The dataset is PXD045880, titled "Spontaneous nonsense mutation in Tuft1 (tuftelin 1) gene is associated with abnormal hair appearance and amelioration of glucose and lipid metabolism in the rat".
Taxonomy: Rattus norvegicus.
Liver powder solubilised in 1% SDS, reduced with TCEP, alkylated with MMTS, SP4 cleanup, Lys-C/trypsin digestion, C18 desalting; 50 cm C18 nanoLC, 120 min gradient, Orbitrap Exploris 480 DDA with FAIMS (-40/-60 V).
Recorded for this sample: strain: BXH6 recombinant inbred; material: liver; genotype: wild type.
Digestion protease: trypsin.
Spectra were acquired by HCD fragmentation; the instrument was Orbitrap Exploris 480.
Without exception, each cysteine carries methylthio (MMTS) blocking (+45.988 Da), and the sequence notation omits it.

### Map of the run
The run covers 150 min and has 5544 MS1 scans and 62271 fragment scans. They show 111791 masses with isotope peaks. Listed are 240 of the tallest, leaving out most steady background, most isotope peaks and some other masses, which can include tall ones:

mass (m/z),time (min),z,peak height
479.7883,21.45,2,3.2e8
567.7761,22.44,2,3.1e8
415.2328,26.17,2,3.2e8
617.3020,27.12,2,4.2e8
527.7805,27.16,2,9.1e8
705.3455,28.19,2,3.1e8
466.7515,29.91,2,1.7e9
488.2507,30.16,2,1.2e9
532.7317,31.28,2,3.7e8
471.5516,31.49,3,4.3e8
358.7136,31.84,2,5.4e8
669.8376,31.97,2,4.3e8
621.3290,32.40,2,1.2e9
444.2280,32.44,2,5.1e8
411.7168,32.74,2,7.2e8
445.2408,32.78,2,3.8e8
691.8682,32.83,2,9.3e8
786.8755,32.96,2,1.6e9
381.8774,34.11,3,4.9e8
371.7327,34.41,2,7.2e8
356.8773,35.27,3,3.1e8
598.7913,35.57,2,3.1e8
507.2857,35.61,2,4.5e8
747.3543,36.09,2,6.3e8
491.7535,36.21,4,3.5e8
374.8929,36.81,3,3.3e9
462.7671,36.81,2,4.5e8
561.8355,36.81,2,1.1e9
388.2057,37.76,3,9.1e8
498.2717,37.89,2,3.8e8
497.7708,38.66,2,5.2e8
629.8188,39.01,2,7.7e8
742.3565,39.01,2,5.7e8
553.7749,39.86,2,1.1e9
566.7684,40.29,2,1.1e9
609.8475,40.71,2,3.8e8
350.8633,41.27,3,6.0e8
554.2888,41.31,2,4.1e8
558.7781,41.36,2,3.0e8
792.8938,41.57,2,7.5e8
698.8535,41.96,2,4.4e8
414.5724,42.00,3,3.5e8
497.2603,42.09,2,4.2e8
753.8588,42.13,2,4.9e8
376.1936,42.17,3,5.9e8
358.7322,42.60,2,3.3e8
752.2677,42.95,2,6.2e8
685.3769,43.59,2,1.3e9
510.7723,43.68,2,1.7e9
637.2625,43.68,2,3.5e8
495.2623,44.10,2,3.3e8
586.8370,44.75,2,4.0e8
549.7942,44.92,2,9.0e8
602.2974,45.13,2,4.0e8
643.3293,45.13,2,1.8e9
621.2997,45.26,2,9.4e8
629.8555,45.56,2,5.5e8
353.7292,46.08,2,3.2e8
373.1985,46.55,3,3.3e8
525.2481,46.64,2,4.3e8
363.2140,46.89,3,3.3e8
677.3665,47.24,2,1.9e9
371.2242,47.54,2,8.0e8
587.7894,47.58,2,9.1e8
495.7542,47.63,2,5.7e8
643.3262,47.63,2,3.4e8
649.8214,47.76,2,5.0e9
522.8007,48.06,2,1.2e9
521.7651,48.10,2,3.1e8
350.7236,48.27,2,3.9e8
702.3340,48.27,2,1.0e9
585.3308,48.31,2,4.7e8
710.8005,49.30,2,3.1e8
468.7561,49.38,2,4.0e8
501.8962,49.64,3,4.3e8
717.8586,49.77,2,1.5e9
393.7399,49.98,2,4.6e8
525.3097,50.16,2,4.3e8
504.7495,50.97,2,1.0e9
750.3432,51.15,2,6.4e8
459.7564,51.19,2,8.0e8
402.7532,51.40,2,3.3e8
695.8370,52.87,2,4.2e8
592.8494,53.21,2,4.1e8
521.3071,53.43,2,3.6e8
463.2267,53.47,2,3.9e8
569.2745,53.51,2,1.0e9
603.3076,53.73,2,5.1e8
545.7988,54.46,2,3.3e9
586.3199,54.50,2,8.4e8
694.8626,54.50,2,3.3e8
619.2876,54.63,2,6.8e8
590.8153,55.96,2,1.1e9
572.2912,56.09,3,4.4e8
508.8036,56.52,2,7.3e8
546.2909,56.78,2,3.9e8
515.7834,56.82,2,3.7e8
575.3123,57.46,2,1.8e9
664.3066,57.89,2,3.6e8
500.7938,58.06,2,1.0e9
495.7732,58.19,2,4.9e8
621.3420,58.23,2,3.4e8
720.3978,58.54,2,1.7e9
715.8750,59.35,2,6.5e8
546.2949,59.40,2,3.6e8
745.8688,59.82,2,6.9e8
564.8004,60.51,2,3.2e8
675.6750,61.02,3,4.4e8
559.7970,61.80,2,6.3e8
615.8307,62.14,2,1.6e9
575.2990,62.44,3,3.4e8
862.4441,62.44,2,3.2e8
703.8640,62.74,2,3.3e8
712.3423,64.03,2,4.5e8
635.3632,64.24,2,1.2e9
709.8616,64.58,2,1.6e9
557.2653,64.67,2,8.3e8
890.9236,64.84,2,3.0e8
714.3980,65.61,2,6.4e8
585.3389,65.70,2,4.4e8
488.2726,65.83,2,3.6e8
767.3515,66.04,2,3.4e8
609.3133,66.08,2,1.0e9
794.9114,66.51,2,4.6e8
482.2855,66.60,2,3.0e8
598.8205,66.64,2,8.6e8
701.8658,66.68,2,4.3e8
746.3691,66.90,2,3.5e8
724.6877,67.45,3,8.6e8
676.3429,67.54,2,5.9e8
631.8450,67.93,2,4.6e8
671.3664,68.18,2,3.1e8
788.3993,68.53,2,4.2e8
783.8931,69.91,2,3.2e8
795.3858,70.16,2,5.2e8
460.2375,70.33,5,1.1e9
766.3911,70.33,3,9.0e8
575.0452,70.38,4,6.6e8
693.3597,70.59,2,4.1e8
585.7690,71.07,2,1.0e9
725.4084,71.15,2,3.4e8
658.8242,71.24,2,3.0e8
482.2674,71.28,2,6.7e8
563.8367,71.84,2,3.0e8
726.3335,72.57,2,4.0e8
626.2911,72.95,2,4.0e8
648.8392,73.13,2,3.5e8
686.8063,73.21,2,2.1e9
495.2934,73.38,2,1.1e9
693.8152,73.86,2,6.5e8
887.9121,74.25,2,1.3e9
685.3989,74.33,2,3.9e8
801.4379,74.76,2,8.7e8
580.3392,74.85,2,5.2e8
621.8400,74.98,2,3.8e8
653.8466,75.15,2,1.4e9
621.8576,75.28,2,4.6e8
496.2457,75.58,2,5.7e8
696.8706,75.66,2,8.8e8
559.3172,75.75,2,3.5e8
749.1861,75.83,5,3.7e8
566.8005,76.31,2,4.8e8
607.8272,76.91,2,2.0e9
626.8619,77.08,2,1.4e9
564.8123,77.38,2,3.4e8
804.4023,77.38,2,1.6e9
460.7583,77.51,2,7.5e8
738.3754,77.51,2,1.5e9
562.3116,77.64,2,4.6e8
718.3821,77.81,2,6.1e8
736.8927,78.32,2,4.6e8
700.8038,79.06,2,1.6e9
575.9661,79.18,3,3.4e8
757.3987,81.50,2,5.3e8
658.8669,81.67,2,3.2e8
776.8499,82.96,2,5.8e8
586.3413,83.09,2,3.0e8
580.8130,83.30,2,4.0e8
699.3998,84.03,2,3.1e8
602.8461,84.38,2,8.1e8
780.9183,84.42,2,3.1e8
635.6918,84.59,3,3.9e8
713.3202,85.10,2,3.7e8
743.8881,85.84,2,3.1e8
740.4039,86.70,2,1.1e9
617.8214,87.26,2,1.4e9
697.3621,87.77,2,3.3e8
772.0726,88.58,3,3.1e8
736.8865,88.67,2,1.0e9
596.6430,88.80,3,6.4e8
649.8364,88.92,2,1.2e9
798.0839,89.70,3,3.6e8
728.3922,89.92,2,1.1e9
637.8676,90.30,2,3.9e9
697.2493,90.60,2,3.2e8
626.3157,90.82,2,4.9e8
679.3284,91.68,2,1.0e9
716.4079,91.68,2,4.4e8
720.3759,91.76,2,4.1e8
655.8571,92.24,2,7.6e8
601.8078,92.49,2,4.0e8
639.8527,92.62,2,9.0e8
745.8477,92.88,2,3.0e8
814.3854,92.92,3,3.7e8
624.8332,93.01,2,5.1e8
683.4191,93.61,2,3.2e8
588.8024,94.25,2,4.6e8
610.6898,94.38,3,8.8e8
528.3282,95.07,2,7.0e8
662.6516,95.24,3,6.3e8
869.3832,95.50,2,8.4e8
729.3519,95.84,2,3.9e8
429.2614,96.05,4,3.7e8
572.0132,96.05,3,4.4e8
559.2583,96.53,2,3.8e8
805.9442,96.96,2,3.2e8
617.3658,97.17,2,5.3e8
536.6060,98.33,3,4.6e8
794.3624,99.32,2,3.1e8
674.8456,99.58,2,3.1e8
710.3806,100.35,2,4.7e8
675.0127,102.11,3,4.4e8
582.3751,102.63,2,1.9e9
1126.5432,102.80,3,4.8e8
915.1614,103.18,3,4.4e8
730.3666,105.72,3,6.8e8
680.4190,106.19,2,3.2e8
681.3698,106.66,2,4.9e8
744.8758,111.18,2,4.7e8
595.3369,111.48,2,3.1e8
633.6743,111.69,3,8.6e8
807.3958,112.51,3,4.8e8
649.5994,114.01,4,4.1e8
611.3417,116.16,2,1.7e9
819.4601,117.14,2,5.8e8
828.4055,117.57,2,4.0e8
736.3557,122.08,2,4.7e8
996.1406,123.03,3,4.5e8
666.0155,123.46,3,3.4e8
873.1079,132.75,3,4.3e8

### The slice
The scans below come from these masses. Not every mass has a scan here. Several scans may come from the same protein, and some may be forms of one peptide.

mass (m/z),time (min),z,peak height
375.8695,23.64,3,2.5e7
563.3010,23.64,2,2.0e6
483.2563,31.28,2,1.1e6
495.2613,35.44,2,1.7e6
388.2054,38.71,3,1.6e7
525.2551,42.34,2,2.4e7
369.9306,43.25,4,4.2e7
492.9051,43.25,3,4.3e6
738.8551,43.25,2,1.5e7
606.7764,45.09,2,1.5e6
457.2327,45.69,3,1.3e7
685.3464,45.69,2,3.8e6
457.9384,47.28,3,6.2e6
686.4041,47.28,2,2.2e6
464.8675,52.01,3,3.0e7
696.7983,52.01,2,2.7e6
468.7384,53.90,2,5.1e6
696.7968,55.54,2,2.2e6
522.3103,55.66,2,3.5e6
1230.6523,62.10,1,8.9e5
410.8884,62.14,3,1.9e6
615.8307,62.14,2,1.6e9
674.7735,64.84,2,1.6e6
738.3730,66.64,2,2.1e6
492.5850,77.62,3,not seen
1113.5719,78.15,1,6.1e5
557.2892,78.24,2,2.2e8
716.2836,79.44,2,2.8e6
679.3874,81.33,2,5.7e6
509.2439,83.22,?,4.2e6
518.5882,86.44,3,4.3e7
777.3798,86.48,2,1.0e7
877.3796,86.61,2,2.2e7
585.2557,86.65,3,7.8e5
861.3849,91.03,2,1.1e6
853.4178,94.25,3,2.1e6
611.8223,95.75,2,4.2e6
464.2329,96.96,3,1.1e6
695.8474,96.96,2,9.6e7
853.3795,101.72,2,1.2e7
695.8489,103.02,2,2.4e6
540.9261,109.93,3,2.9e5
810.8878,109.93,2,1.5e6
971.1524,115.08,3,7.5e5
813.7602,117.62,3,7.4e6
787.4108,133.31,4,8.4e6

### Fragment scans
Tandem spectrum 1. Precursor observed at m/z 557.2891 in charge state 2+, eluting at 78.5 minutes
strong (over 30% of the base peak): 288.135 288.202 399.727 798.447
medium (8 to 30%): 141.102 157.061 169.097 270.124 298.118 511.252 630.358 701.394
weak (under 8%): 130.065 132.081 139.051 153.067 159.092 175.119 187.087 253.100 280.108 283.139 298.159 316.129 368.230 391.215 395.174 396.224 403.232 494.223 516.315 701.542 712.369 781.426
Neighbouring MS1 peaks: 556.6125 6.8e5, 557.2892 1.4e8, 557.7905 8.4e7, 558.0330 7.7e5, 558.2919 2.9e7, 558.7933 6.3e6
Ranking:
- EWPANLDLR (0.99)
Protein: Carbamoyl-phosphate synthase [ammonia], mitochondrial (Cps1, P07756)
Matched peaks: 141.102 (internal PA-CO), 159.092 (imm. W), 169.097 (internal PA), 175.119 (y1), 283.139 (internal PAN), 288.135 (a2), 288.202 (y2), 298.118 (b2-H2O), 316.129 (b2), 391.215 (y7-NH3++), 395.174 (b3-H2O), 396.224 (internal PANL), 399.727 (y7++), 403.232 (y3), 511.252 (internal PANLD), 516.315 (y4), 630.358 (y5), 701.394 (y6), 781.426 (y7-NH3), 798.447 (y7)

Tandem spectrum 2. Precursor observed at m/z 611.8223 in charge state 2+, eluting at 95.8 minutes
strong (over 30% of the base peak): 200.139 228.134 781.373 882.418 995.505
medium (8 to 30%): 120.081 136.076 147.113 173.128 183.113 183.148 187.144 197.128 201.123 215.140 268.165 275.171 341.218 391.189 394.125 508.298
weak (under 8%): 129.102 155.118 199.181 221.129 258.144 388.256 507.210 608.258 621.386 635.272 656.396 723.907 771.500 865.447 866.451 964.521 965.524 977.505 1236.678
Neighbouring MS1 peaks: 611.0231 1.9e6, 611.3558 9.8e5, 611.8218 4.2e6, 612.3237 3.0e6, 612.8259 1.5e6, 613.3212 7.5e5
Ranking:
- NLLTPCFIQK (0.99)
Protein: Beta-hexosaminidase subunit beta (Hexb, Q6AXR4)
Matched peaks: 120.081 (imm. F), 129.102 (y1-H2O), 147.113 (y1), 187.144 (internal LT-CO), 197.128 (internal LT-H2O), 200.139 (a2), 215.140 (internal LT), 228.134 (b2), 258.144 (y2-NH3), 275.171 (y2), 341.218 (b3), 388.256 (y3), 391.189 (y6++), 394.125 (internal PCF), 507.210 (internal PCFI), 635.272 (internal PCFIQ), 781.373 (y6), 882.418 (y7), 995.505 (y8)

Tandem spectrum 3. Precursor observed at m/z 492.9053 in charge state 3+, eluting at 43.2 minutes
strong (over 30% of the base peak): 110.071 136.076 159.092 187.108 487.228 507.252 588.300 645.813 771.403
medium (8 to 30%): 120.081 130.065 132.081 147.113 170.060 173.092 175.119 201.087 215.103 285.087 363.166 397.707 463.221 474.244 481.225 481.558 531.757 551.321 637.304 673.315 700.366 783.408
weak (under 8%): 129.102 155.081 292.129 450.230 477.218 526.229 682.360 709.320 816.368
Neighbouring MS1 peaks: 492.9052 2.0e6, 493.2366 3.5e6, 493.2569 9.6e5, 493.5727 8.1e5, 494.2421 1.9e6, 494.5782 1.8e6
Ranking:
- WDLDRFHGTSSR (0.99)
Protein: Carbamoyl-phosphate synthase [ammonia], mitochondrial (Cps1, P07756)
Matched peaks: 110.071 (imm. H), 120.081 (imm. F), 159.092 (imm. W), 175.119 (y1), 450.230 (y4), 474.244 (y8++), 477.218 (b7-NH3++), 487.228 (precursor-NH3+++), 507.252 (y5), 531.757 (y9++), 588.300 (y10++), 637.304 (y11-NH3++), 645.813 (y11++), 816.368 (b6-NH3)

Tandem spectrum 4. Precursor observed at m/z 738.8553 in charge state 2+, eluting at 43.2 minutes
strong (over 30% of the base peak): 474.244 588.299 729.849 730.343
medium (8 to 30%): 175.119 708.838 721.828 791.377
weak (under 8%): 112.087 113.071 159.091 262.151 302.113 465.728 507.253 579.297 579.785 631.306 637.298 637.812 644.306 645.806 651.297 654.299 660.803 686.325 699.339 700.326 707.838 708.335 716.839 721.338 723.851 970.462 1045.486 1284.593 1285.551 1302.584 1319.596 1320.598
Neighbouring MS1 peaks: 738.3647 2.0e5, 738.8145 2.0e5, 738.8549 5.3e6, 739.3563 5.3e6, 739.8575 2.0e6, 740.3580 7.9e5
Same neutral mass as scan 3, in a different charge state and at about the same time. Shared peaks include that scan's y1, y5, y8++, y10++ and y11++.
Ranking:
- WDLDRFHGTSSR (0.99)
Protein: Carbamoyl-phosphate synthase [ammonia], mitochondrial (Cps1, P07756)
Matched peaks: 112.087 (imm. R-NH3), 159.091 (imm. W), 175.119 (y1), 262.151 (y2), 302.113 (b2), 465.728 (y8-NH3++), 474.244 (y8++), 507.253 (y5), 579.297 (y10-H2O++), 579.785 (y10-NH3++), 588.299 (y10++), 637.298 (y11-NH3++), 644.306 (y6), 645.806 (y11++), 686.325 (b5), 729.849 (precursor-H2O++), 730.343 (precursor-NH3++), 791.377 (y7), 1045.486 (y9-NH3), 1285.551 (b11-NH3), 1302.584 (b11)

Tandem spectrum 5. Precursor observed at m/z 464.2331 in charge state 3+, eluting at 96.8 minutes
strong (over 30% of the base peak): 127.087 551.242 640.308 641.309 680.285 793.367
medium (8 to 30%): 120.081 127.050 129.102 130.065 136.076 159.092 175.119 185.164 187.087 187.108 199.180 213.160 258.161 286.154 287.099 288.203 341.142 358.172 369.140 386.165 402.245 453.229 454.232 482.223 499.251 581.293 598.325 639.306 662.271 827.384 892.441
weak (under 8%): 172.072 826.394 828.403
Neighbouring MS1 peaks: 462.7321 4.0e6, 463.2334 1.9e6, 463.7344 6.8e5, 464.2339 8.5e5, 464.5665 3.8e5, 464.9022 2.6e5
Ranking:
- GNDVLVIECNLR (0.99)
Protein: Carbamoyl-phosphate synthase [ammonia], mitochondrial (Cps1, P07756)
Matched peaks: 172.072 (b2), 175.119 (y1), 185.164 (internal VL-CO), 213.160 (internal VL), 287.099 (b3), 288.203 (y2), 358.172 (a4), 369.140 (b4-NH3), 386.165 (b4), 402.245 (y3), 482.223 (b5-NH3), 499.251 (b5), 551.242 (y4), 581.293 (b6-NH3), 598.325 (b6), 662.271 (y5-H2O), 680.285 (y5), 793.367 (y6), 892.441 (y7)

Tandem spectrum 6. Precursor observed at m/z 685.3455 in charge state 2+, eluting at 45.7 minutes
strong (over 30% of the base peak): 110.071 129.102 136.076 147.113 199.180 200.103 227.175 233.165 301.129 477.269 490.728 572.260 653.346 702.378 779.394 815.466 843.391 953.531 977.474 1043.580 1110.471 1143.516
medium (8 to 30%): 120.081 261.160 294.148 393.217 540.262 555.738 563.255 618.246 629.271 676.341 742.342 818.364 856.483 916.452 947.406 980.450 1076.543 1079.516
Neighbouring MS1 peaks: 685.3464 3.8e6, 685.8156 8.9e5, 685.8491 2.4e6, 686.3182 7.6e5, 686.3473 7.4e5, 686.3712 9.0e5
Ranking:
- IIYHTSFDVM(+15.99)K (0.99)
Protein: Sulfotransferase 1C1 (Sult1c1, P50237)
Matched peaks: 110.071 (imm. H), 120.081 (imm. F), 129.102 (y1-H2O), 136.076 (imm. Y), 147.113 (y1), 199.180 (a2), 227.175 (b2), 294.148 (y2), 301.129 (internal YH), 393.217 (y3), 490.728 (y8++), 540.262 (y9-CH4SO++), 563.255 (y9-H2O++), 572.260 (y9++), 653.346 (precursor-CH4SO++), 676.341 (precursor-H2O++), 742.342 (y6), 779.394 (y7-CH4SO), 843.391 (y7), 916.452 (y8-CH4SO), 977.474 (b8), 980.450 (y8), 1076.543 (b9), 1079.516 (y9-CH4SO), 1143.516 (y9)
Probable co-eluting peptide: IFYETVHGQCK, 2+, precursor 685.82. Ions: 261.160 (b2), 618.246 (y5), 818.364 (y7), 947.406 (y8), 1110.471 (y9)

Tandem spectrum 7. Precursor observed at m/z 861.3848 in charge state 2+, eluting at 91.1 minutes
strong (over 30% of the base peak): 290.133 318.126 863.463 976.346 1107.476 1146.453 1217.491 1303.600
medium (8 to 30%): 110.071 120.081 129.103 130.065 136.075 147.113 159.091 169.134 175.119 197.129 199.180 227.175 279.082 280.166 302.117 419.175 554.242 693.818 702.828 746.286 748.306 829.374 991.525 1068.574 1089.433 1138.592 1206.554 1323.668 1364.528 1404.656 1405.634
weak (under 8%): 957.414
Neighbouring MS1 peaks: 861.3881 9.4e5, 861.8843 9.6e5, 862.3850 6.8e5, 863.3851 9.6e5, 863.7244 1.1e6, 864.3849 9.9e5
Ranking:
- LLMM(+15.99)AGIDDCYTSAR (0.90)
Protein: Small ribosomal subunit protein uS5 (Rps2, P27952)
Matched peaks: 136.075 (imm. Y), 175.119 (y1), 199.180 (a2), 227.175 (b2), 829.374 (precursor-CH4SO++), 976.346 (y8), 1089.433 (y9), 1146.453 (y10), 1217.491 (y11), 1364.528 (y12)
Probable co-eluting peptide: VGDGAGGAFQPYLDSLR, 2+, precursor 861.93. Ions: 863.463 (y7), 991.525 (y8), 1138.592 (y9), 1323.668 (y12)

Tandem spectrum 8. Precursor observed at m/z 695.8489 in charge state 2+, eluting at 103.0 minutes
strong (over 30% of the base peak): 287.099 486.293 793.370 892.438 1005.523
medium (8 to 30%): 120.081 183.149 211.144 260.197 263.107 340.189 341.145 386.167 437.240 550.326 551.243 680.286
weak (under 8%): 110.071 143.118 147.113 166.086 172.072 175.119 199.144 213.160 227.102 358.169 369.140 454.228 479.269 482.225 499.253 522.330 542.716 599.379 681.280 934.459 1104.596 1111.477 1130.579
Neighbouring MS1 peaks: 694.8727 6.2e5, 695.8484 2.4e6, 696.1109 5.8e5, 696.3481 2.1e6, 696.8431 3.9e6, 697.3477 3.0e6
The same neutral mass as scan 5, at another charge, but 6 min later. Shared peaks include that scan's b3, b4, b5, y1, y4, y5, y6 and y7.
Ranking:
- GNDVLVIECNLR (0.99)
Protein: Carbamoyl-phosphate synthase [ammonia], mitochondrial (Cps1, P07756)
Matched peaks: 172.072 (b2), 175.119 (y1), 213.160 (internal VL), 287.099 (b3), 358.169 (a4), 369.140 (b4-NH3), 386.167 (b4), 482.225 (b5-NH3), 499.253 (b5), 551.243 (y4), 680.286 (y5), 793.370 (y6), 892.438 (y7), 1005.523 (y8), 1104.596 (y9)

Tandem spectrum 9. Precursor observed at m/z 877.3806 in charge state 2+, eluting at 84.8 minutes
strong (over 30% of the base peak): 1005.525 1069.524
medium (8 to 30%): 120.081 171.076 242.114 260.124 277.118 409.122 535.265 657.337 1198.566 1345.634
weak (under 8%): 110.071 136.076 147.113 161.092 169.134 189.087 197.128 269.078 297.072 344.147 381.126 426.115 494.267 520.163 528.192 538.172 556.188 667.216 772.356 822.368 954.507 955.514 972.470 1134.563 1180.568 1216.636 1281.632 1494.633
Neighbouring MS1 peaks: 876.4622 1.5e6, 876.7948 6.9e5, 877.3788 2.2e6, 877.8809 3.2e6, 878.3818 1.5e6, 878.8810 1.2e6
Ranking:
- TSACFEPSLDYM(+15.99)VTK (0.99)
Protein: Carbamoyl-phosphate synthase [ammonia], mitochondrial (Cps1, P07756)
Matched peaks: 120.081 (imm. F), 136.076 (imm. Y), 147.113 (y1), 161.092 (a2), 171.076 (b2-H2O), 189.087 (b2), 242.114 (b3-H2O), 260.124 (b3), 269.078 (internal CF-CO), 277.118 (internal FE), 297.072 (internal CF), 381.126 (a4), 409.122 (b4), 426.115 (internal CFE), 494.267 (y4), 528.192 (a5), 535.265 (y9++), 556.188 (b5), 667.216 (b6-H2O), 772.356 (y6), 972.470 (y8), 1005.525 (y9-CH4SO), 1069.524 (y9), 1134.563 (y10-CH4SO), 1198.566 (y10), 1281.632 (y11-CH4SO), 1345.634 (y11), 1494.633 (y12)

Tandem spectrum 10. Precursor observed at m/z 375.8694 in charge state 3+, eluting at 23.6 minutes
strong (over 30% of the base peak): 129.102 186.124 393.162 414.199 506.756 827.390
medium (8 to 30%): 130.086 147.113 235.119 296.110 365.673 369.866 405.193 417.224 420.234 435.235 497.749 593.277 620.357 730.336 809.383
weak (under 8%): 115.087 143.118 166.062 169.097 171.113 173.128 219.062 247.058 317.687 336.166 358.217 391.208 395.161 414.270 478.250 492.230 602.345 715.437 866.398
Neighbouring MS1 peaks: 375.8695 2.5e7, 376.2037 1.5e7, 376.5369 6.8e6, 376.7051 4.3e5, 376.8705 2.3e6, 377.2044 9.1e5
Ranking:
- IGKPHTVPCK (0.99)
Protein: Small ribosomal subunit protein uS5 (Rps2, P27952)
Matched peaks: 129.102 (y1-H2O), 130.086 (y1-NH3), 143.118 (a2), 147.113 (y1), 171.113 (b2), 186.124 (internal GK), 219.062 (internal PC-CO), 235.119 (internal PH), 247.058 (internal PC), 296.110 (y2), 317.687 (b6++), 336.166 (internal PHT), 358.217 (b7-H2O++), 365.673 (y6++), 369.866 (precursor-H2O+++), 393.162 (y3), 405.193 (y7-H2O++), 414.199 (y7++), 420.234 (internal GKPH), 435.235 (internal PHTV), 478.250 (y8++), 492.230 (y4), 497.749 (y9-H2O++), 506.756 (y9++), 593.277 (y5), 730.336 (y6), 809.383 (y7-H2O), 827.390 (y7)

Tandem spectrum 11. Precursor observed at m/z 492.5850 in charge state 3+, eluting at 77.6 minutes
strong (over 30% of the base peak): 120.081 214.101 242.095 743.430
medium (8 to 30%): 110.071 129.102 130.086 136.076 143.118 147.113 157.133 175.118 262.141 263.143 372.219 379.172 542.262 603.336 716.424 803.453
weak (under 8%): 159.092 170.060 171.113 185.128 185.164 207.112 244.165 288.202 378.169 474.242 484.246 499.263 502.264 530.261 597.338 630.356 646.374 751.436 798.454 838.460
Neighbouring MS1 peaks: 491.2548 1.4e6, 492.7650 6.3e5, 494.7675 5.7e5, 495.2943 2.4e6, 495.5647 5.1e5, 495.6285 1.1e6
Ranking:
- ALENNMSLDEIVK (0.99)
Protein: Carbamoyl-phosphate synthase [ammonia], mitochondrial (Cps1, P07756)
Matched peaks: 129.102 (y1-H2O), 130.086 (y1-NH3), 147.113 (y1), 157.133 (a2), 185.128 (b2), 542.262 (b5), 603.336 (y5), 716.424 (y6), 803.453 (y7)

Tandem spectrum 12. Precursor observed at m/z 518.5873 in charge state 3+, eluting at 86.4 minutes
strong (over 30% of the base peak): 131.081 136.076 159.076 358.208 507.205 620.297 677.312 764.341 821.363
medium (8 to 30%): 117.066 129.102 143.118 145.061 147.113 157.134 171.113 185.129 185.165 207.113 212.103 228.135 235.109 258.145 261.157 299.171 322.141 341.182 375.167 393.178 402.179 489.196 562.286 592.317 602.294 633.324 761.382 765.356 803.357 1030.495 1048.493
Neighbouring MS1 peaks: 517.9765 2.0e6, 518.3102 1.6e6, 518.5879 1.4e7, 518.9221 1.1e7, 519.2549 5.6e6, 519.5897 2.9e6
Ranking:
- SAYALGGLGSGICPNK (0.99)
Protein: Carbamoyl-phosphate synthase [ammonia], mitochondrial (Cps1, P07756)
Matched peaks: 117.066 (internal GS-CO), 129.102 (y1-H2O), 131.081 (y2++), 136.076 (imm. Y), 143.118 (internal LG-CO), 145.061 (internal GS), 147.113 (y1), 157.134 (internal AL-CO), 159.076 (b2), 171.113 (internal LG), 185.129 (internal AL), 207.113 (internal AY-CO), 212.103 (internal PN), 228.135 (internal LGG), 235.109 (internal AY), 258.145 (internal LGS), 261.157 (y2), 299.171 (internal ALGG), 322.141 (b3), 341.182 (y3-NH3), 358.208 (y3), 375.167 (b4-H2O), 393.178 (b4), 402.179 (y8-H2O++), 489.196 (y4-H2O), 507.205 (y4), 602.294 (b7-H2O), 620.297 (b7), 677.312 (y6), 764.341 (y7), 803.357 (y8-H2O), 821.363 (y8), 1048.493 (y11)

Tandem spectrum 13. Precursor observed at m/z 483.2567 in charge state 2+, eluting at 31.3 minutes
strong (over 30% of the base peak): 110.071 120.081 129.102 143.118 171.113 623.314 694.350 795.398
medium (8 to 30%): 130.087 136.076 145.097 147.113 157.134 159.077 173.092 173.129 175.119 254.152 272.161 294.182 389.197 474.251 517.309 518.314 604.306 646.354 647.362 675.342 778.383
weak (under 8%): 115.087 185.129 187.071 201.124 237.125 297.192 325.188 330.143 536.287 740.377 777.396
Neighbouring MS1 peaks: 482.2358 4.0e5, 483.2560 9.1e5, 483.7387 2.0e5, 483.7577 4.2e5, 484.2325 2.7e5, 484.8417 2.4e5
Ranking:
- GLTASNQFK (0.99)
Protein: FERM, ARHGEF and pleckstrin domain-containing protein 1 (Farp1, F1LYQ8)
Matched peaks: 120.081 (imm. F), 129.102 (y1-H2O), 130.087 (y1-NH3), 143.118 (a2), 145.097 (internal TA-CO), 147.113 (y1), 159.077 (internal AS), 171.113 (b2), 173.092 (internal TA), 254.152 (b3-H2O), 272.161 (b3), 294.182 (y2), 325.188 (b4-H2O), 330.143 (internal SNQ), 389.197 (y7-H2O++), 474.251 (precursor-H2O++), 536.287 (y4), 623.314 (y5), 694.350 (y6), 777.396 (y7-H2O), 795.398 (y7)

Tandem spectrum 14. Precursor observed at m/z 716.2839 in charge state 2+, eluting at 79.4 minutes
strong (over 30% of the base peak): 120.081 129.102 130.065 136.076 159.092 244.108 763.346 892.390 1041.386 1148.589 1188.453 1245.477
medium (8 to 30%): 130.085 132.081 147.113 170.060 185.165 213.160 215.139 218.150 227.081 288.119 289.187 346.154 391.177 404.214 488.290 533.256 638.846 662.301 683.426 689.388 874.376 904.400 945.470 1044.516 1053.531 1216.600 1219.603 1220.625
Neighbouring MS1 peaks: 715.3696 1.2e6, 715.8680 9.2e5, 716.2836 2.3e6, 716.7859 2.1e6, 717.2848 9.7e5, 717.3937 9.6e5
Ranking:
- WGFCETEEDAAK (0.99)
Protein: Protein sel-1 homolog 1 (Sel1l, Q80Z70)
Matched peaks: 120.081 (imm. F), 129.102 (y1-H2O), 130.085 (y1-NH3), 147.113 (y1), 159.092 (imm. W), 218.150 (y2), 244.108 (b2), 289.187 (y3), 391.177 (b3), 404.214 (y4), 533.256 (y5), 662.301 (y6), 763.346 (y7), 874.376 (y8-H2O), 892.390 (y8), 1041.386 (y9), 1188.453 (y10), 1245.477 (y11)

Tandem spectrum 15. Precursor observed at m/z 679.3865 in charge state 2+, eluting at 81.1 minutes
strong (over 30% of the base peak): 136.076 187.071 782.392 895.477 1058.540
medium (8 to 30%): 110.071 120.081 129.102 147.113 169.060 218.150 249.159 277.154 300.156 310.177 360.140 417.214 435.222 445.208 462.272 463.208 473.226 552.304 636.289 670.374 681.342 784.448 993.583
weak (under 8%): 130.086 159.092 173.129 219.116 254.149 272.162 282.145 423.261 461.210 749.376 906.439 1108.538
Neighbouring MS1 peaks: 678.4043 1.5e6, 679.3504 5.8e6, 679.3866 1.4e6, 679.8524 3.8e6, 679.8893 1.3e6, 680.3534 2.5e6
Ranking:
- AGVHTFLGIPFAK (0.90)
Protein: Acylcarnitine hydrolase (Ces2c, O70631)
Matched peaks: 110.071 (imm. H), 120.081 (imm. F), 129.102 (y1-H2O), 130.086 (y1-NH3), 147.113 (y1), 218.150 (y2), 462.272 (y4), 670.374 (precursor-H2O++), 993.583 (y9)
Probable co-eluting peptide: EGLYITEEIYK, 2+, precursor 679.35. Ions: 187.071 (b2), 300.156 (b3), 310.177 (y2), 423.261 (y3), 552.304 (y4), 681.342 (y5), 782.392 (y6), 895.477 (y7), 1058.540 (y8)

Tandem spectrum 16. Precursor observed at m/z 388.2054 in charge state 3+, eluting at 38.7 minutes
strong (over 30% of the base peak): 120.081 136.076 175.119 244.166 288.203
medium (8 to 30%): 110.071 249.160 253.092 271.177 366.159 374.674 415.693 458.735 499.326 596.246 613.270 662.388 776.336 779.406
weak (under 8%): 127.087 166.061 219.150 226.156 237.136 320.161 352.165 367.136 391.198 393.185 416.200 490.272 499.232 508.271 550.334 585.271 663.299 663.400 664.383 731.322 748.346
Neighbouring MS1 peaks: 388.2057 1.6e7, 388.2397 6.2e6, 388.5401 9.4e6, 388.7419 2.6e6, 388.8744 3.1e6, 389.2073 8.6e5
Ranking:
- FVHDNYVIR (0.99)
Protein: Carbamoyl-phosphate synthase [ammonia], mitochondrial (Cps1, P07756)
Matched peaks: 110.071 (imm. H), 120.081 (imm. F), 136.076 (imm. Y), 175.119 (y1), 219.150 (a2), 237.136 (internal VH), 253.092 (internal HD), 271.177 (y2-NH3), 288.203 (y2), 367.136 (internal HDN), 458.735 (y7++), 499.232 (b4), 508.271 (y8++), 550.334 (y4), 596.246 (b5-NH3), 613.270 (b5), 664.383 (y5), 748.346 (a6), 776.336 (b6), 779.406 (y6)

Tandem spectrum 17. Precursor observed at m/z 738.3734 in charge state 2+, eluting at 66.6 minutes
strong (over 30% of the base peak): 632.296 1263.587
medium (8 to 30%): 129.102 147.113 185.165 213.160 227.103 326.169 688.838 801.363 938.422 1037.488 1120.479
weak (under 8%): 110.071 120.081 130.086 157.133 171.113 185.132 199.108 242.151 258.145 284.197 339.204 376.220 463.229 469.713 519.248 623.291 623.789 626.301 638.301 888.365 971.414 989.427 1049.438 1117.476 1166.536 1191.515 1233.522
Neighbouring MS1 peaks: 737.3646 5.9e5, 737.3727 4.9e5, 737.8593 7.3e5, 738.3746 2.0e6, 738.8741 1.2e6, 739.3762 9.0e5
Ranking:
- VLPEVHYCLTQK (0.99)
Protein: Galactose-1-phosphate uridylyltransferase (Galt, P43424)
Matched peaks: 110.071 (imm. H), 129.102 (y1-H2O), 130.086 (y1-NH3), 147.113 (y1), 185.165 (a2), 199.108 (internal PE-CO), 213.160 (b2), 227.103 (internal PE), 258.145 (y2-NH3), 326.169 (internal PEV), 376.220 (y3), 463.229 (internal PEVH), 469.713 (y7++), 519.248 (y8++), 623.291 (y10-H2O++), 623.789 (y10-NH3++), 632.296 (y10++), 638.301 (y5), 688.838 (y11++), 801.363 (y6), 938.422 (y7), 1037.488 (y8), 1166.536 (y9), 1263.587 (y10)

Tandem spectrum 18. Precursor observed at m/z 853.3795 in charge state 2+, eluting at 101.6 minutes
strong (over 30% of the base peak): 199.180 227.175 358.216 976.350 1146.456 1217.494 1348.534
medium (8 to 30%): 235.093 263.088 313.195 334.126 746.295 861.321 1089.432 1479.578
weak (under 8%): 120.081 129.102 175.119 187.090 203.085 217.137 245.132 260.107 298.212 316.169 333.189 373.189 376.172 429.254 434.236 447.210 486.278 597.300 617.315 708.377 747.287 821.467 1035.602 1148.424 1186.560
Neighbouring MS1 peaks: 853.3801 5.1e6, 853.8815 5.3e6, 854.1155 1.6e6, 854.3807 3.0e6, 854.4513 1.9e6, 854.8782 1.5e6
Against scan 7, this peptide measures about 16.01 Da lighter. Shared peaks include that scan's b2, y1, y8, y9, y10 and y11. Shifted by that mass: scan 7's y12 to 1348.534.
Ranking:
- LLMMAGIDDCYTSAR (0.99)
Protein: Small ribosomal subunit protein uS5 (Rps2, P27952)
Matched peaks: 175.119 (y1), 199.180 (a2), 203.085 (internal MA), 217.137 (internal LM-CO), 227.175 (b2), 235.093 (internal MM-CO), 245.132 (internal LM), 260.107 (internal MAG), 263.088 (internal MM), 333.189 (y3), 334.126 (internal MMA), 358.216 (b3), 373.189 (internal MAGI), 376.172 (internal LMM), 434.236 (y4), 447.210 (internal LMMA), 597.300 (y5), 617.315 (b6), 746.295 (y6), 861.321 (y7), 976.350 (y8), 1089.432 (y9), 1146.456 (y10), 1217.494 (y11), 1348.534 (y12), 1479.578 (y13)

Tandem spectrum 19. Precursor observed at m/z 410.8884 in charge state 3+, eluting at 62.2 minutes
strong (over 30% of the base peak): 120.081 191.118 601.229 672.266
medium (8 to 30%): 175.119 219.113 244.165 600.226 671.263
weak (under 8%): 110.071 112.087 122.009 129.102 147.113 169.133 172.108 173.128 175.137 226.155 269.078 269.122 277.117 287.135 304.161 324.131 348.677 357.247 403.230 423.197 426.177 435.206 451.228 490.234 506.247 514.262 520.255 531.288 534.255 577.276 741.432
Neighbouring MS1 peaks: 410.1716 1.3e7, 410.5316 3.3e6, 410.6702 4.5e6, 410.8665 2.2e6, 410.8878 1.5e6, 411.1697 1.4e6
Ranking:
- IMGTSPLQIDR (0.90)
Protein: Carbamoyl-phosphate synthase [ammonia], mitochondrial (Cps1, P07756)
Matched peaks: 112.087 (imm. R-NH3), 175.119 (y1), 403.230 (y3), 490.234 (b5), 514.262 (y4-NH3), 531.288 (y4), 741.432 (y6)
Probable co-eluting peptide: GEHVPGFCLPK, 3+, precursor 410.53. Ions: 147.113 (y1), 244.165 (y2), 324.131 (b3), 357.247 (y3), 423.197 (b4), 506.247 (y4), 520.255 (b5), 577.276 (b6)

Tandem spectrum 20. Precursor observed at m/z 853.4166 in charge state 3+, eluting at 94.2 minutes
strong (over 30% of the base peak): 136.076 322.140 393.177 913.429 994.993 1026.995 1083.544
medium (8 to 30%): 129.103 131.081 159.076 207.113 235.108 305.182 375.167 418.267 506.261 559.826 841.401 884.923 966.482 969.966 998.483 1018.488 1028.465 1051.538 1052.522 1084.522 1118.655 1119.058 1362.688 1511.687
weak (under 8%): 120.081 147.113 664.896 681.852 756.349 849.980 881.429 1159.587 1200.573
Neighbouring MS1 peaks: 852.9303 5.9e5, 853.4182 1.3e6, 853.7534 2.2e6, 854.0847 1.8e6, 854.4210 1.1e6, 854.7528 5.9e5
Relative to scan 12, the neutral mass is about 1004.49 Da heavier. Recurring here: that scan's b2, b3, b4 and y1. Moved by the same mass: scan 12's y3 to 1362.688 (y12 here), y4 to 1511.687 (y13 here).
Ranking:
- SAYALGGLGSGICPNKETLM(+15.99)DLGTK (0.99)
Protein: Carbamoyl-phosphate synthase [ammonia], mitochondrial (Cps1, P07756)
Matched peaks: 129.103 (y1-H2O), 131.081 (a2), 136.076 (imm. Y), 147.113 (y1), 159.076 (b2), 207.113 (internal AY-CO), 235.108 (internal AY), 305.182 (y3), 322.140 (b3), 375.167 (b4-H2O), 393.177 (b4), 418.267 (y4), 506.261 (b5), 681.852 (y12++), 756.349 (y13++), 841.401 (y15++), 881.429 (y17-CH4SO++), 884.923 (y16++), 913.429 (y17++), 966.482 (y19-CH4SO++), 969.966 (y18++), 994.993 (y20-CH4SO++), 998.483 (y19++), 1018.488 (y20-NH3++), 1026.995 (y20++), 1051.538 (y21-CH4SO++), 1083.544 (y21++), 1119.058 (y22++), 1200.573 (y23++), 1362.688 (y12), 1511.687 (y13)

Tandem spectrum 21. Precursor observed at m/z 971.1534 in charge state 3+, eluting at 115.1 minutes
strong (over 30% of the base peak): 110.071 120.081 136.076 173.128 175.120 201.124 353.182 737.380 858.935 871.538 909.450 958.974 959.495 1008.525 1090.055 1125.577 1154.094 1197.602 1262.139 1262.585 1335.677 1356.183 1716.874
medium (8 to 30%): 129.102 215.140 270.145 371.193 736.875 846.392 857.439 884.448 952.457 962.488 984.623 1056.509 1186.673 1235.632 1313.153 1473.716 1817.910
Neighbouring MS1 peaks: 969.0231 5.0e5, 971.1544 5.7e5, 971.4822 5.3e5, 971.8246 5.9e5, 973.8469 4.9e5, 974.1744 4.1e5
Ranking:
- LSSTESGAYVVTPFHCSDLGVTILVNR (0.99)
Protein: Surfeit locus protein 1 (Surf4, A0A8L2UMZ7)
Matched peaks: 110.071 (imm. H), 120.081 (imm. F), 136.076 (imm. Y), 173.128 (a2), 175.120 (y1), 201.124 (b2), 215.140 (internal TI), 270.145 (b3-H2O), 371.193 (b4-H2O), 736.875 (y13++), 737.380 (y13++ isotope), 858.935 (y15++), 871.538 (y8), 909.450 (y16++), 984.623 (y9), 1008.525 (y18++), 1090.055 (y19++), 1125.577 (y20++), 1154.094 (y21++), 1186.673 (y11), 1197.602 (y22++), 1262.139 (y23++), 1335.677 (y12), 1356.183 (y25++), 1716.874 (y15), 1817.910 (y16)

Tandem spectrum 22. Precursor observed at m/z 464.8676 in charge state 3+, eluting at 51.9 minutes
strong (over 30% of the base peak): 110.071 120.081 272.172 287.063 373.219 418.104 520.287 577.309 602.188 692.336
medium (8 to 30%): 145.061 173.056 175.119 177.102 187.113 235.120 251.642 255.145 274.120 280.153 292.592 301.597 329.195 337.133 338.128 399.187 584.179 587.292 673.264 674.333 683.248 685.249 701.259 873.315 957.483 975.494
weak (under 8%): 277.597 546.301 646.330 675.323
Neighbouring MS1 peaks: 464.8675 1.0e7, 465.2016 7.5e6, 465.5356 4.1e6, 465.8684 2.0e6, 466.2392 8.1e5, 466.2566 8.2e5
Ranking:
- MCHPSVDGFTPR (0.99)
Protein: Carbamoyl-phosphate synthase [ammonia], mitochondrial (Cps1, P07756)
Matched peaks: 110.071 (imm. H), 120.081 (imm. F), 145.061 (internal DG-CO), 173.056 (internal DG), 175.119 (y1), 187.113 (y3++), 235.120 (internal HP), 251.642 (y4-H2O++), 255.145 (y2-NH3), 272.172 (y2), 280.153 (y5-H2O++), 287.063 (internal CH), 292.592 (b5-H2O++), 301.597 (b5++), 373.219 (y3), 399.187 (internal PSVD), 418.104 (b3), 520.287 (y4), 577.309 (y5), 584.179 (b5-H2O), 602.188 (b5), 673.264 (a6), 683.248 (b6-H2O), 692.336 (y6), 701.259 (b6), 957.483 (y9-H2O), 975.494 (y9)

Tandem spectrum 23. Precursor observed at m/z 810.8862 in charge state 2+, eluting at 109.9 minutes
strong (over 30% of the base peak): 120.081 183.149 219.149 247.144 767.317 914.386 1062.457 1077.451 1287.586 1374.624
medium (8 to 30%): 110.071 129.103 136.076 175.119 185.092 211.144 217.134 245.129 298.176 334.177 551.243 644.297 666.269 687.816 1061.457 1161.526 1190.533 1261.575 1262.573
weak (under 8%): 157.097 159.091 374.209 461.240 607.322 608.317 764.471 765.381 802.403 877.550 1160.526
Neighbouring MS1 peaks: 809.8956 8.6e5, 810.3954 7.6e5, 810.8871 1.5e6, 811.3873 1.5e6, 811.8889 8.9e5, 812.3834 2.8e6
Ranking:
- FVSPIYFTDCNLR (0.99)
Protein: Alpha-mannosidase 2C1 (Man2c1, P21139)
Matched peaks: 120.081 (imm. F), 136.076 (imm. Y), 157.097 (internal SP-CO), 175.119 (y1), 183.149 (internal PI-CO), 185.092 (internal SP), 211.144 (internal PI), 219.149 (a2), 247.144 (b2), 298.176 (internal SPI), 334.177 (b3), 374.209 (internal PIY), 461.240 (internal SPIY), 551.243 (y4), 644.297 (y10++), 666.269 (y5), 687.816 (y11++), 767.317 (y6), 914.386 (y7), 1077.451 (y8), 1190.533 (y9), 1287.586 (y10), 1374.624 (y11)

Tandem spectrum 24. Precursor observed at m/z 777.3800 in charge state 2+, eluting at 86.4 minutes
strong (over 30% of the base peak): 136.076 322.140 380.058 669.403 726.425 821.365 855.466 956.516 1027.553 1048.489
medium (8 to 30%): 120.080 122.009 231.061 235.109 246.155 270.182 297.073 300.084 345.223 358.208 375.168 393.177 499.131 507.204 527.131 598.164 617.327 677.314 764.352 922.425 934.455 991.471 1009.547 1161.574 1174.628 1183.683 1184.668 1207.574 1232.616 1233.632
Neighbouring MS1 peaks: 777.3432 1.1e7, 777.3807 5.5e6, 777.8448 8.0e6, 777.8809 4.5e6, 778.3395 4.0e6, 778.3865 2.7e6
The same neutral mass as scan 12, in a different charge state and at about the same time. The peaks in common include that scan's b3, b4, y3, y4, y6, y7, y8 and y11.
Ranking:
- SAYALGGLGSGICPNK (0.99)
Protein: Carbamoyl-phosphate synthase [ammonia], mitochondrial (Cps1, P07756)
Matched peaks: 136.076 (imm. Y), 322.140 (b3), 358.208 (y3), 375.168 (b4-H2O), 393.177 (b4), 507.204 (y4), 677.314 (y6), 764.352 (y7), 821.365 (y8), 934.455 (b11), 991.471 (y10), 1048.489 (y11), 1161.574 (y12), 1232.616 (y13)

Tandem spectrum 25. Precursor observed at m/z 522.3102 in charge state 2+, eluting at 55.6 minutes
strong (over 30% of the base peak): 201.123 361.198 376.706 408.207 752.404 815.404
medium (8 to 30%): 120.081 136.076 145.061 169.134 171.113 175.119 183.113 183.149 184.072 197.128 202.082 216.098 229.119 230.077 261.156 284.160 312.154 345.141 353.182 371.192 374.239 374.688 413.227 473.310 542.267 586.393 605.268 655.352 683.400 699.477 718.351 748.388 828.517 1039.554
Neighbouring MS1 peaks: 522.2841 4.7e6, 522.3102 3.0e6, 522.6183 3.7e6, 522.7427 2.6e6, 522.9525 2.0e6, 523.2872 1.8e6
Ranking:
- SGAEILVINK (0.99)
Protein: Acylcarnitine hydrolase (Ces2c, O70631)
Matched peaks: 145.061 (b2), 216.098 (b3), 261.156 (y2), 345.141 (b4), 374.239 (y3), 473.310 (y4), 586.393 (y5), 699.477 (y6), 828.517 (y7)

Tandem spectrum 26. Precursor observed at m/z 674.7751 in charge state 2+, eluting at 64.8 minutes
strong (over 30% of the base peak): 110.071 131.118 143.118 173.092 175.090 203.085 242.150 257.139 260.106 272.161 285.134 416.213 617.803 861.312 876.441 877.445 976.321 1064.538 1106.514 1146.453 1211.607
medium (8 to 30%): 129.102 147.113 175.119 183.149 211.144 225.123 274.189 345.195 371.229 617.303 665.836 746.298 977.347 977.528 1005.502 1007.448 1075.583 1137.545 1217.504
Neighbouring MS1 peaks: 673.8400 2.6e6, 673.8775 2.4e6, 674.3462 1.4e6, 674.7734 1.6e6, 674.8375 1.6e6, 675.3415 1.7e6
Against scan 18, this peptide measures about 357.21 Da lighter. Recurring here: that scan's y1, y6, y7, y10 and y11. Shifted by that mass: scan 18's b6 to 260.106 (b3 here).
Ranking:
- MAGIDDCYTSAR (0.99)
Protein: Small ribosomal subunit protein uS5 (Rps2, P27952)
Matched peaks: 175.090 (a2), 175.119 (y1), 203.085 (b2), 242.150 (internal AGI), 260.106 (b3), 746.298 (y6), 861.312 (y7), 1146.453 (y10), 1217.504 (y11)

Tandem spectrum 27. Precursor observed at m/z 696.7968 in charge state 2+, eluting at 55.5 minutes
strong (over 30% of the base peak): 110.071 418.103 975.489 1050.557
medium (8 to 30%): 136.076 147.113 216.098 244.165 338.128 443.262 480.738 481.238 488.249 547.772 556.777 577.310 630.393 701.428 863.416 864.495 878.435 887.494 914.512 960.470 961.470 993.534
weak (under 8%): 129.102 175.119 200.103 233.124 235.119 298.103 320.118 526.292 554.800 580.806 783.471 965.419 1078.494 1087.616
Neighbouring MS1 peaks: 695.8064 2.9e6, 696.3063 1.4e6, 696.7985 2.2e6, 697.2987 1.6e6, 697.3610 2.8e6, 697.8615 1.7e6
Same neutral mass as scan 22, in a different charge state, but 4 min later. The peaks in common include scan 22's b3, y1, y5 and y9.
Ranking:
- MCHPSVDGFTPR (0.90)
Protein: Carbamoyl-phosphate synthase [ammonia], mitochondrial (Cps1, P07756)
Matched peaks: 110.071 (imm. H), 175.119 (y1), 235.119 (internal HP), 418.103 (b3), 488.249 (y9++), 547.772 (y10-H2O++), 556.777 (y10++), 577.310 (y5), 878.435 (y8), 975.489 (y9)

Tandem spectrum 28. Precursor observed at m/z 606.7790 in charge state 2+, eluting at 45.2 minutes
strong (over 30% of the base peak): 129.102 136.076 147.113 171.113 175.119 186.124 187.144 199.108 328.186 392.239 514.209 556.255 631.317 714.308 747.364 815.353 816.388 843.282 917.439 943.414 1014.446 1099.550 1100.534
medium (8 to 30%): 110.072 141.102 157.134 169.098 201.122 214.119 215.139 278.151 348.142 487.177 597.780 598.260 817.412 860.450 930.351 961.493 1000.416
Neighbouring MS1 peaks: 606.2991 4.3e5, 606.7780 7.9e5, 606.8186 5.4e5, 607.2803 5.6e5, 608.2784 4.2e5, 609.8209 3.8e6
Ranking:
- TPAQTNIYCR (0.99)
Protein: PML nuclear body scaffold (Pml, F1M589)
Matched peaks: 136.076 (imm. Y), 171.113 (a2), 175.119 (y1), 199.108 (b2), 487.177 (y3), 556.255 (y9++), 598.260 (precursor-NH3++), 714.308 (y5), 815.353 (y6), 943.414 (y7), 1014.446 (y8)

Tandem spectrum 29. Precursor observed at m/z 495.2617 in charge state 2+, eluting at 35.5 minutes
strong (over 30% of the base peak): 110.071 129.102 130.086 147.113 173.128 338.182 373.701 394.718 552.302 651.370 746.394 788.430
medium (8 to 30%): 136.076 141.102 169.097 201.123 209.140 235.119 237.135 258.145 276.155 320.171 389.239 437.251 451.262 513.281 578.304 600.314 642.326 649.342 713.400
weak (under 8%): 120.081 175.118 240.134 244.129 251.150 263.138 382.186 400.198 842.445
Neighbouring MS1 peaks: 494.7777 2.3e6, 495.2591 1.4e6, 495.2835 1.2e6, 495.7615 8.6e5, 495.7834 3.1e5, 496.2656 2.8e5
Ranking:
- SGVPAFQQR (0.98)
Protein: Ubiquitin-like protein ISG15 (Isg15, D4A3X3)
Matched peaks: 120.081 (imm. F), 175.118 (y1), 244.129 (b3), 373.701 (y6++), 578.304 (y4), 649.342 (y5), 746.394 (y6)
Probable co-eluting peptide: SLHVYLEK, 2+, precursor 494.78. Ions: 147.113 (y1), 201.123 (b2), 276.155 (y2), 338.182 (b3), 389.239 (y3), 437.251 (b4), 552.302 (y4), 600.314 (b5), 651.370 (y5), 713.400 (b6), 788.430 (y6), 842.445 (b7)

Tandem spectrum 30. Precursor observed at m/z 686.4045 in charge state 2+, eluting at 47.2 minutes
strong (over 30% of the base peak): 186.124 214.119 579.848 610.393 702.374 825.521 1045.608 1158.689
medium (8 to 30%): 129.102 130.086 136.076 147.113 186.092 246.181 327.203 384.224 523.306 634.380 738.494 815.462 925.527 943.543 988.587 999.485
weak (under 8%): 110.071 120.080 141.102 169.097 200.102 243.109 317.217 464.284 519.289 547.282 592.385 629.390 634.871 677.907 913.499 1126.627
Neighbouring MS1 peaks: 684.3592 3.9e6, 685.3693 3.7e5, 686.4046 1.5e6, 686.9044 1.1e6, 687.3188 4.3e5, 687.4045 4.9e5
Ranking:
- NVLGYSKPPVAVK (0.99)
Protein: D-2-hydroxyglutarate dehydrogenase, mitochondrial (D2hgdh, P84850)
Matched peaks: 129.102 (y1-H2O), 130.086 (y1-NH3), 136.076 (imm. Y), 147.113 (y1), 186.124 (a2), 214.119 (b2), 246.181 (y2), 317.217 (y3), 327.203 (b3), 384.224 (b4), 464.284 (internal PPVAV), 519.289 (b10-H2O++), 523.306 (y10++), 547.282 (b5), 579.848 (y11++), 610.393 (y6), 738.494 (y7), 825.521 (y8), 988.587 (y9), 1045.608 (y10), 1126.627 (b11), 1158.689 (y11)

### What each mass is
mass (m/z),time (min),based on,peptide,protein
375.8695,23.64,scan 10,IGKPHTVPCK,Rps2
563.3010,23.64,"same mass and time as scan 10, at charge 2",IGKPHTVPCK,Rps2
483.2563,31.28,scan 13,GLTASNQFK,Farp1
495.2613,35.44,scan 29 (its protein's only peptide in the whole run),SGVPAFQQR,Isg15 (rests on one peptide)
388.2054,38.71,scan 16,FVHDNYVIR,Cps1
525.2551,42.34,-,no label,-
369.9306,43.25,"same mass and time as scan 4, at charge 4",WDLDRFHGTSSR,Cps1
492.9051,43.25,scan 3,WDLDRFHGTSSR,Cps1
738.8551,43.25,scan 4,WDLDRFHGTSSR,Cps1
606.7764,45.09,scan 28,TPAQTNIYCR,Pml
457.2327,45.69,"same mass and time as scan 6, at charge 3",IIYHTSFDVM(+15.99)K,Sult1c1
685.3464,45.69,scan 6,IIYHTSFDVM(+15.99)K,Sult1c1
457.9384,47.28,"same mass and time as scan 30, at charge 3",NVLGYSKPPVAVK,D2hgdh
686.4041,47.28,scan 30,NVLGYSKPPVAVK,D2hgdh
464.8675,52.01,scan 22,MCHPSVDGFTPR,Cps1
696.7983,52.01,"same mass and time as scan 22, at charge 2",MCHPSVDGFTPR,Cps1
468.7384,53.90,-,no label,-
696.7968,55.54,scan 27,MCHPSVDGFTPR,Cps1
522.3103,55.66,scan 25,SGAEILVINK,Ces2c
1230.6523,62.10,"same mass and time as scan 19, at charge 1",IMGTSPLQIDR,Cps1
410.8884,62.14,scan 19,IMGTSPLQIDR,Cps1
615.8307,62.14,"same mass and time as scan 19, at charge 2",IMGTSPLQIDR,Cps1
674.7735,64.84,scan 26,MAGIDDCYTSAR,Rps2
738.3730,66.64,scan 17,VLPEVHYCLTQK,Galt
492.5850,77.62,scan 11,ALENNMSLDEIVK,Cps1
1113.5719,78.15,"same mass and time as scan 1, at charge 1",EWPANLDLR,Cps1
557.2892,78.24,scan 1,EWPANLDLR,Cps1
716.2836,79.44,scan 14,WGFCETEEDAAK,Sel1l
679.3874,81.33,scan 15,AGVHTFLGIPFAK,Ces2c
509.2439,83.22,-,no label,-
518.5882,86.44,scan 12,SAYALGGLGSGICPNK,Cps1
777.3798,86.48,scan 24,SAYALGGLGSGICPNK,Cps1
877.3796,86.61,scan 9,TSACFEPSLDYM(+15.99)VTK,Cps1
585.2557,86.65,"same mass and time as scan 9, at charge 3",TSACFEPSLDYM(+15.99)VTK,Cps1
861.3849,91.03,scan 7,LLMM(+15.99)AGIDDCYTSAR,Rps2
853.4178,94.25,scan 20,SAYALGGLGSGICPNKETLM(+15.99)DLGTK,Cps1
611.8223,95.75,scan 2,NLLTPCFIQK,Hexb
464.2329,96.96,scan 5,GNDVLVIECNLR,Cps1
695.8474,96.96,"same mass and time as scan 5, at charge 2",GNDVLVIECNLR,Cps1
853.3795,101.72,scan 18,LLMMAGIDDCYTSAR,Rps2
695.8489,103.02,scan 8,GNDVLVIECNLR,Cps1
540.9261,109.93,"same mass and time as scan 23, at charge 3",FVSPIYFTDCNLR,Man2c1
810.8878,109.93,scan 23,FVSPIYFTDCNLR,Man2c1
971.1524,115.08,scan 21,LSSTESGAYVVTPFHCSDLGVTILVNR,Surf4
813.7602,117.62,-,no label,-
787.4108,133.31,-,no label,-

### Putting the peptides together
- Scans 1, 3, 4, 5, 8, 9, 11, 12, 16, 19, 20, 22, 24 and 27: 10 peptides of Carbamoyl-phosphate synthase [ammonia], mitochondrial (Cps1, P07756). These scans cover residues 588-612, 758-772, 776-787, 815-826, 832-840, 857-869, 1075-1085, 1248-1259 and 1445-1453 of its 1500 residues.
- Scans 7, 10, 18 and 26: 3 peptides of Small ribosomal subunit protein uS5 (Rps2, P27952). These scans cover residues 174-183 and 213-227 of its 293 residues.
- Scans 15 and 25: 2 peptides of Acylcarnitine hydrolase (Ces2c, O70631). These scans cover residues 55-67 and 298-307 of its 561 residues.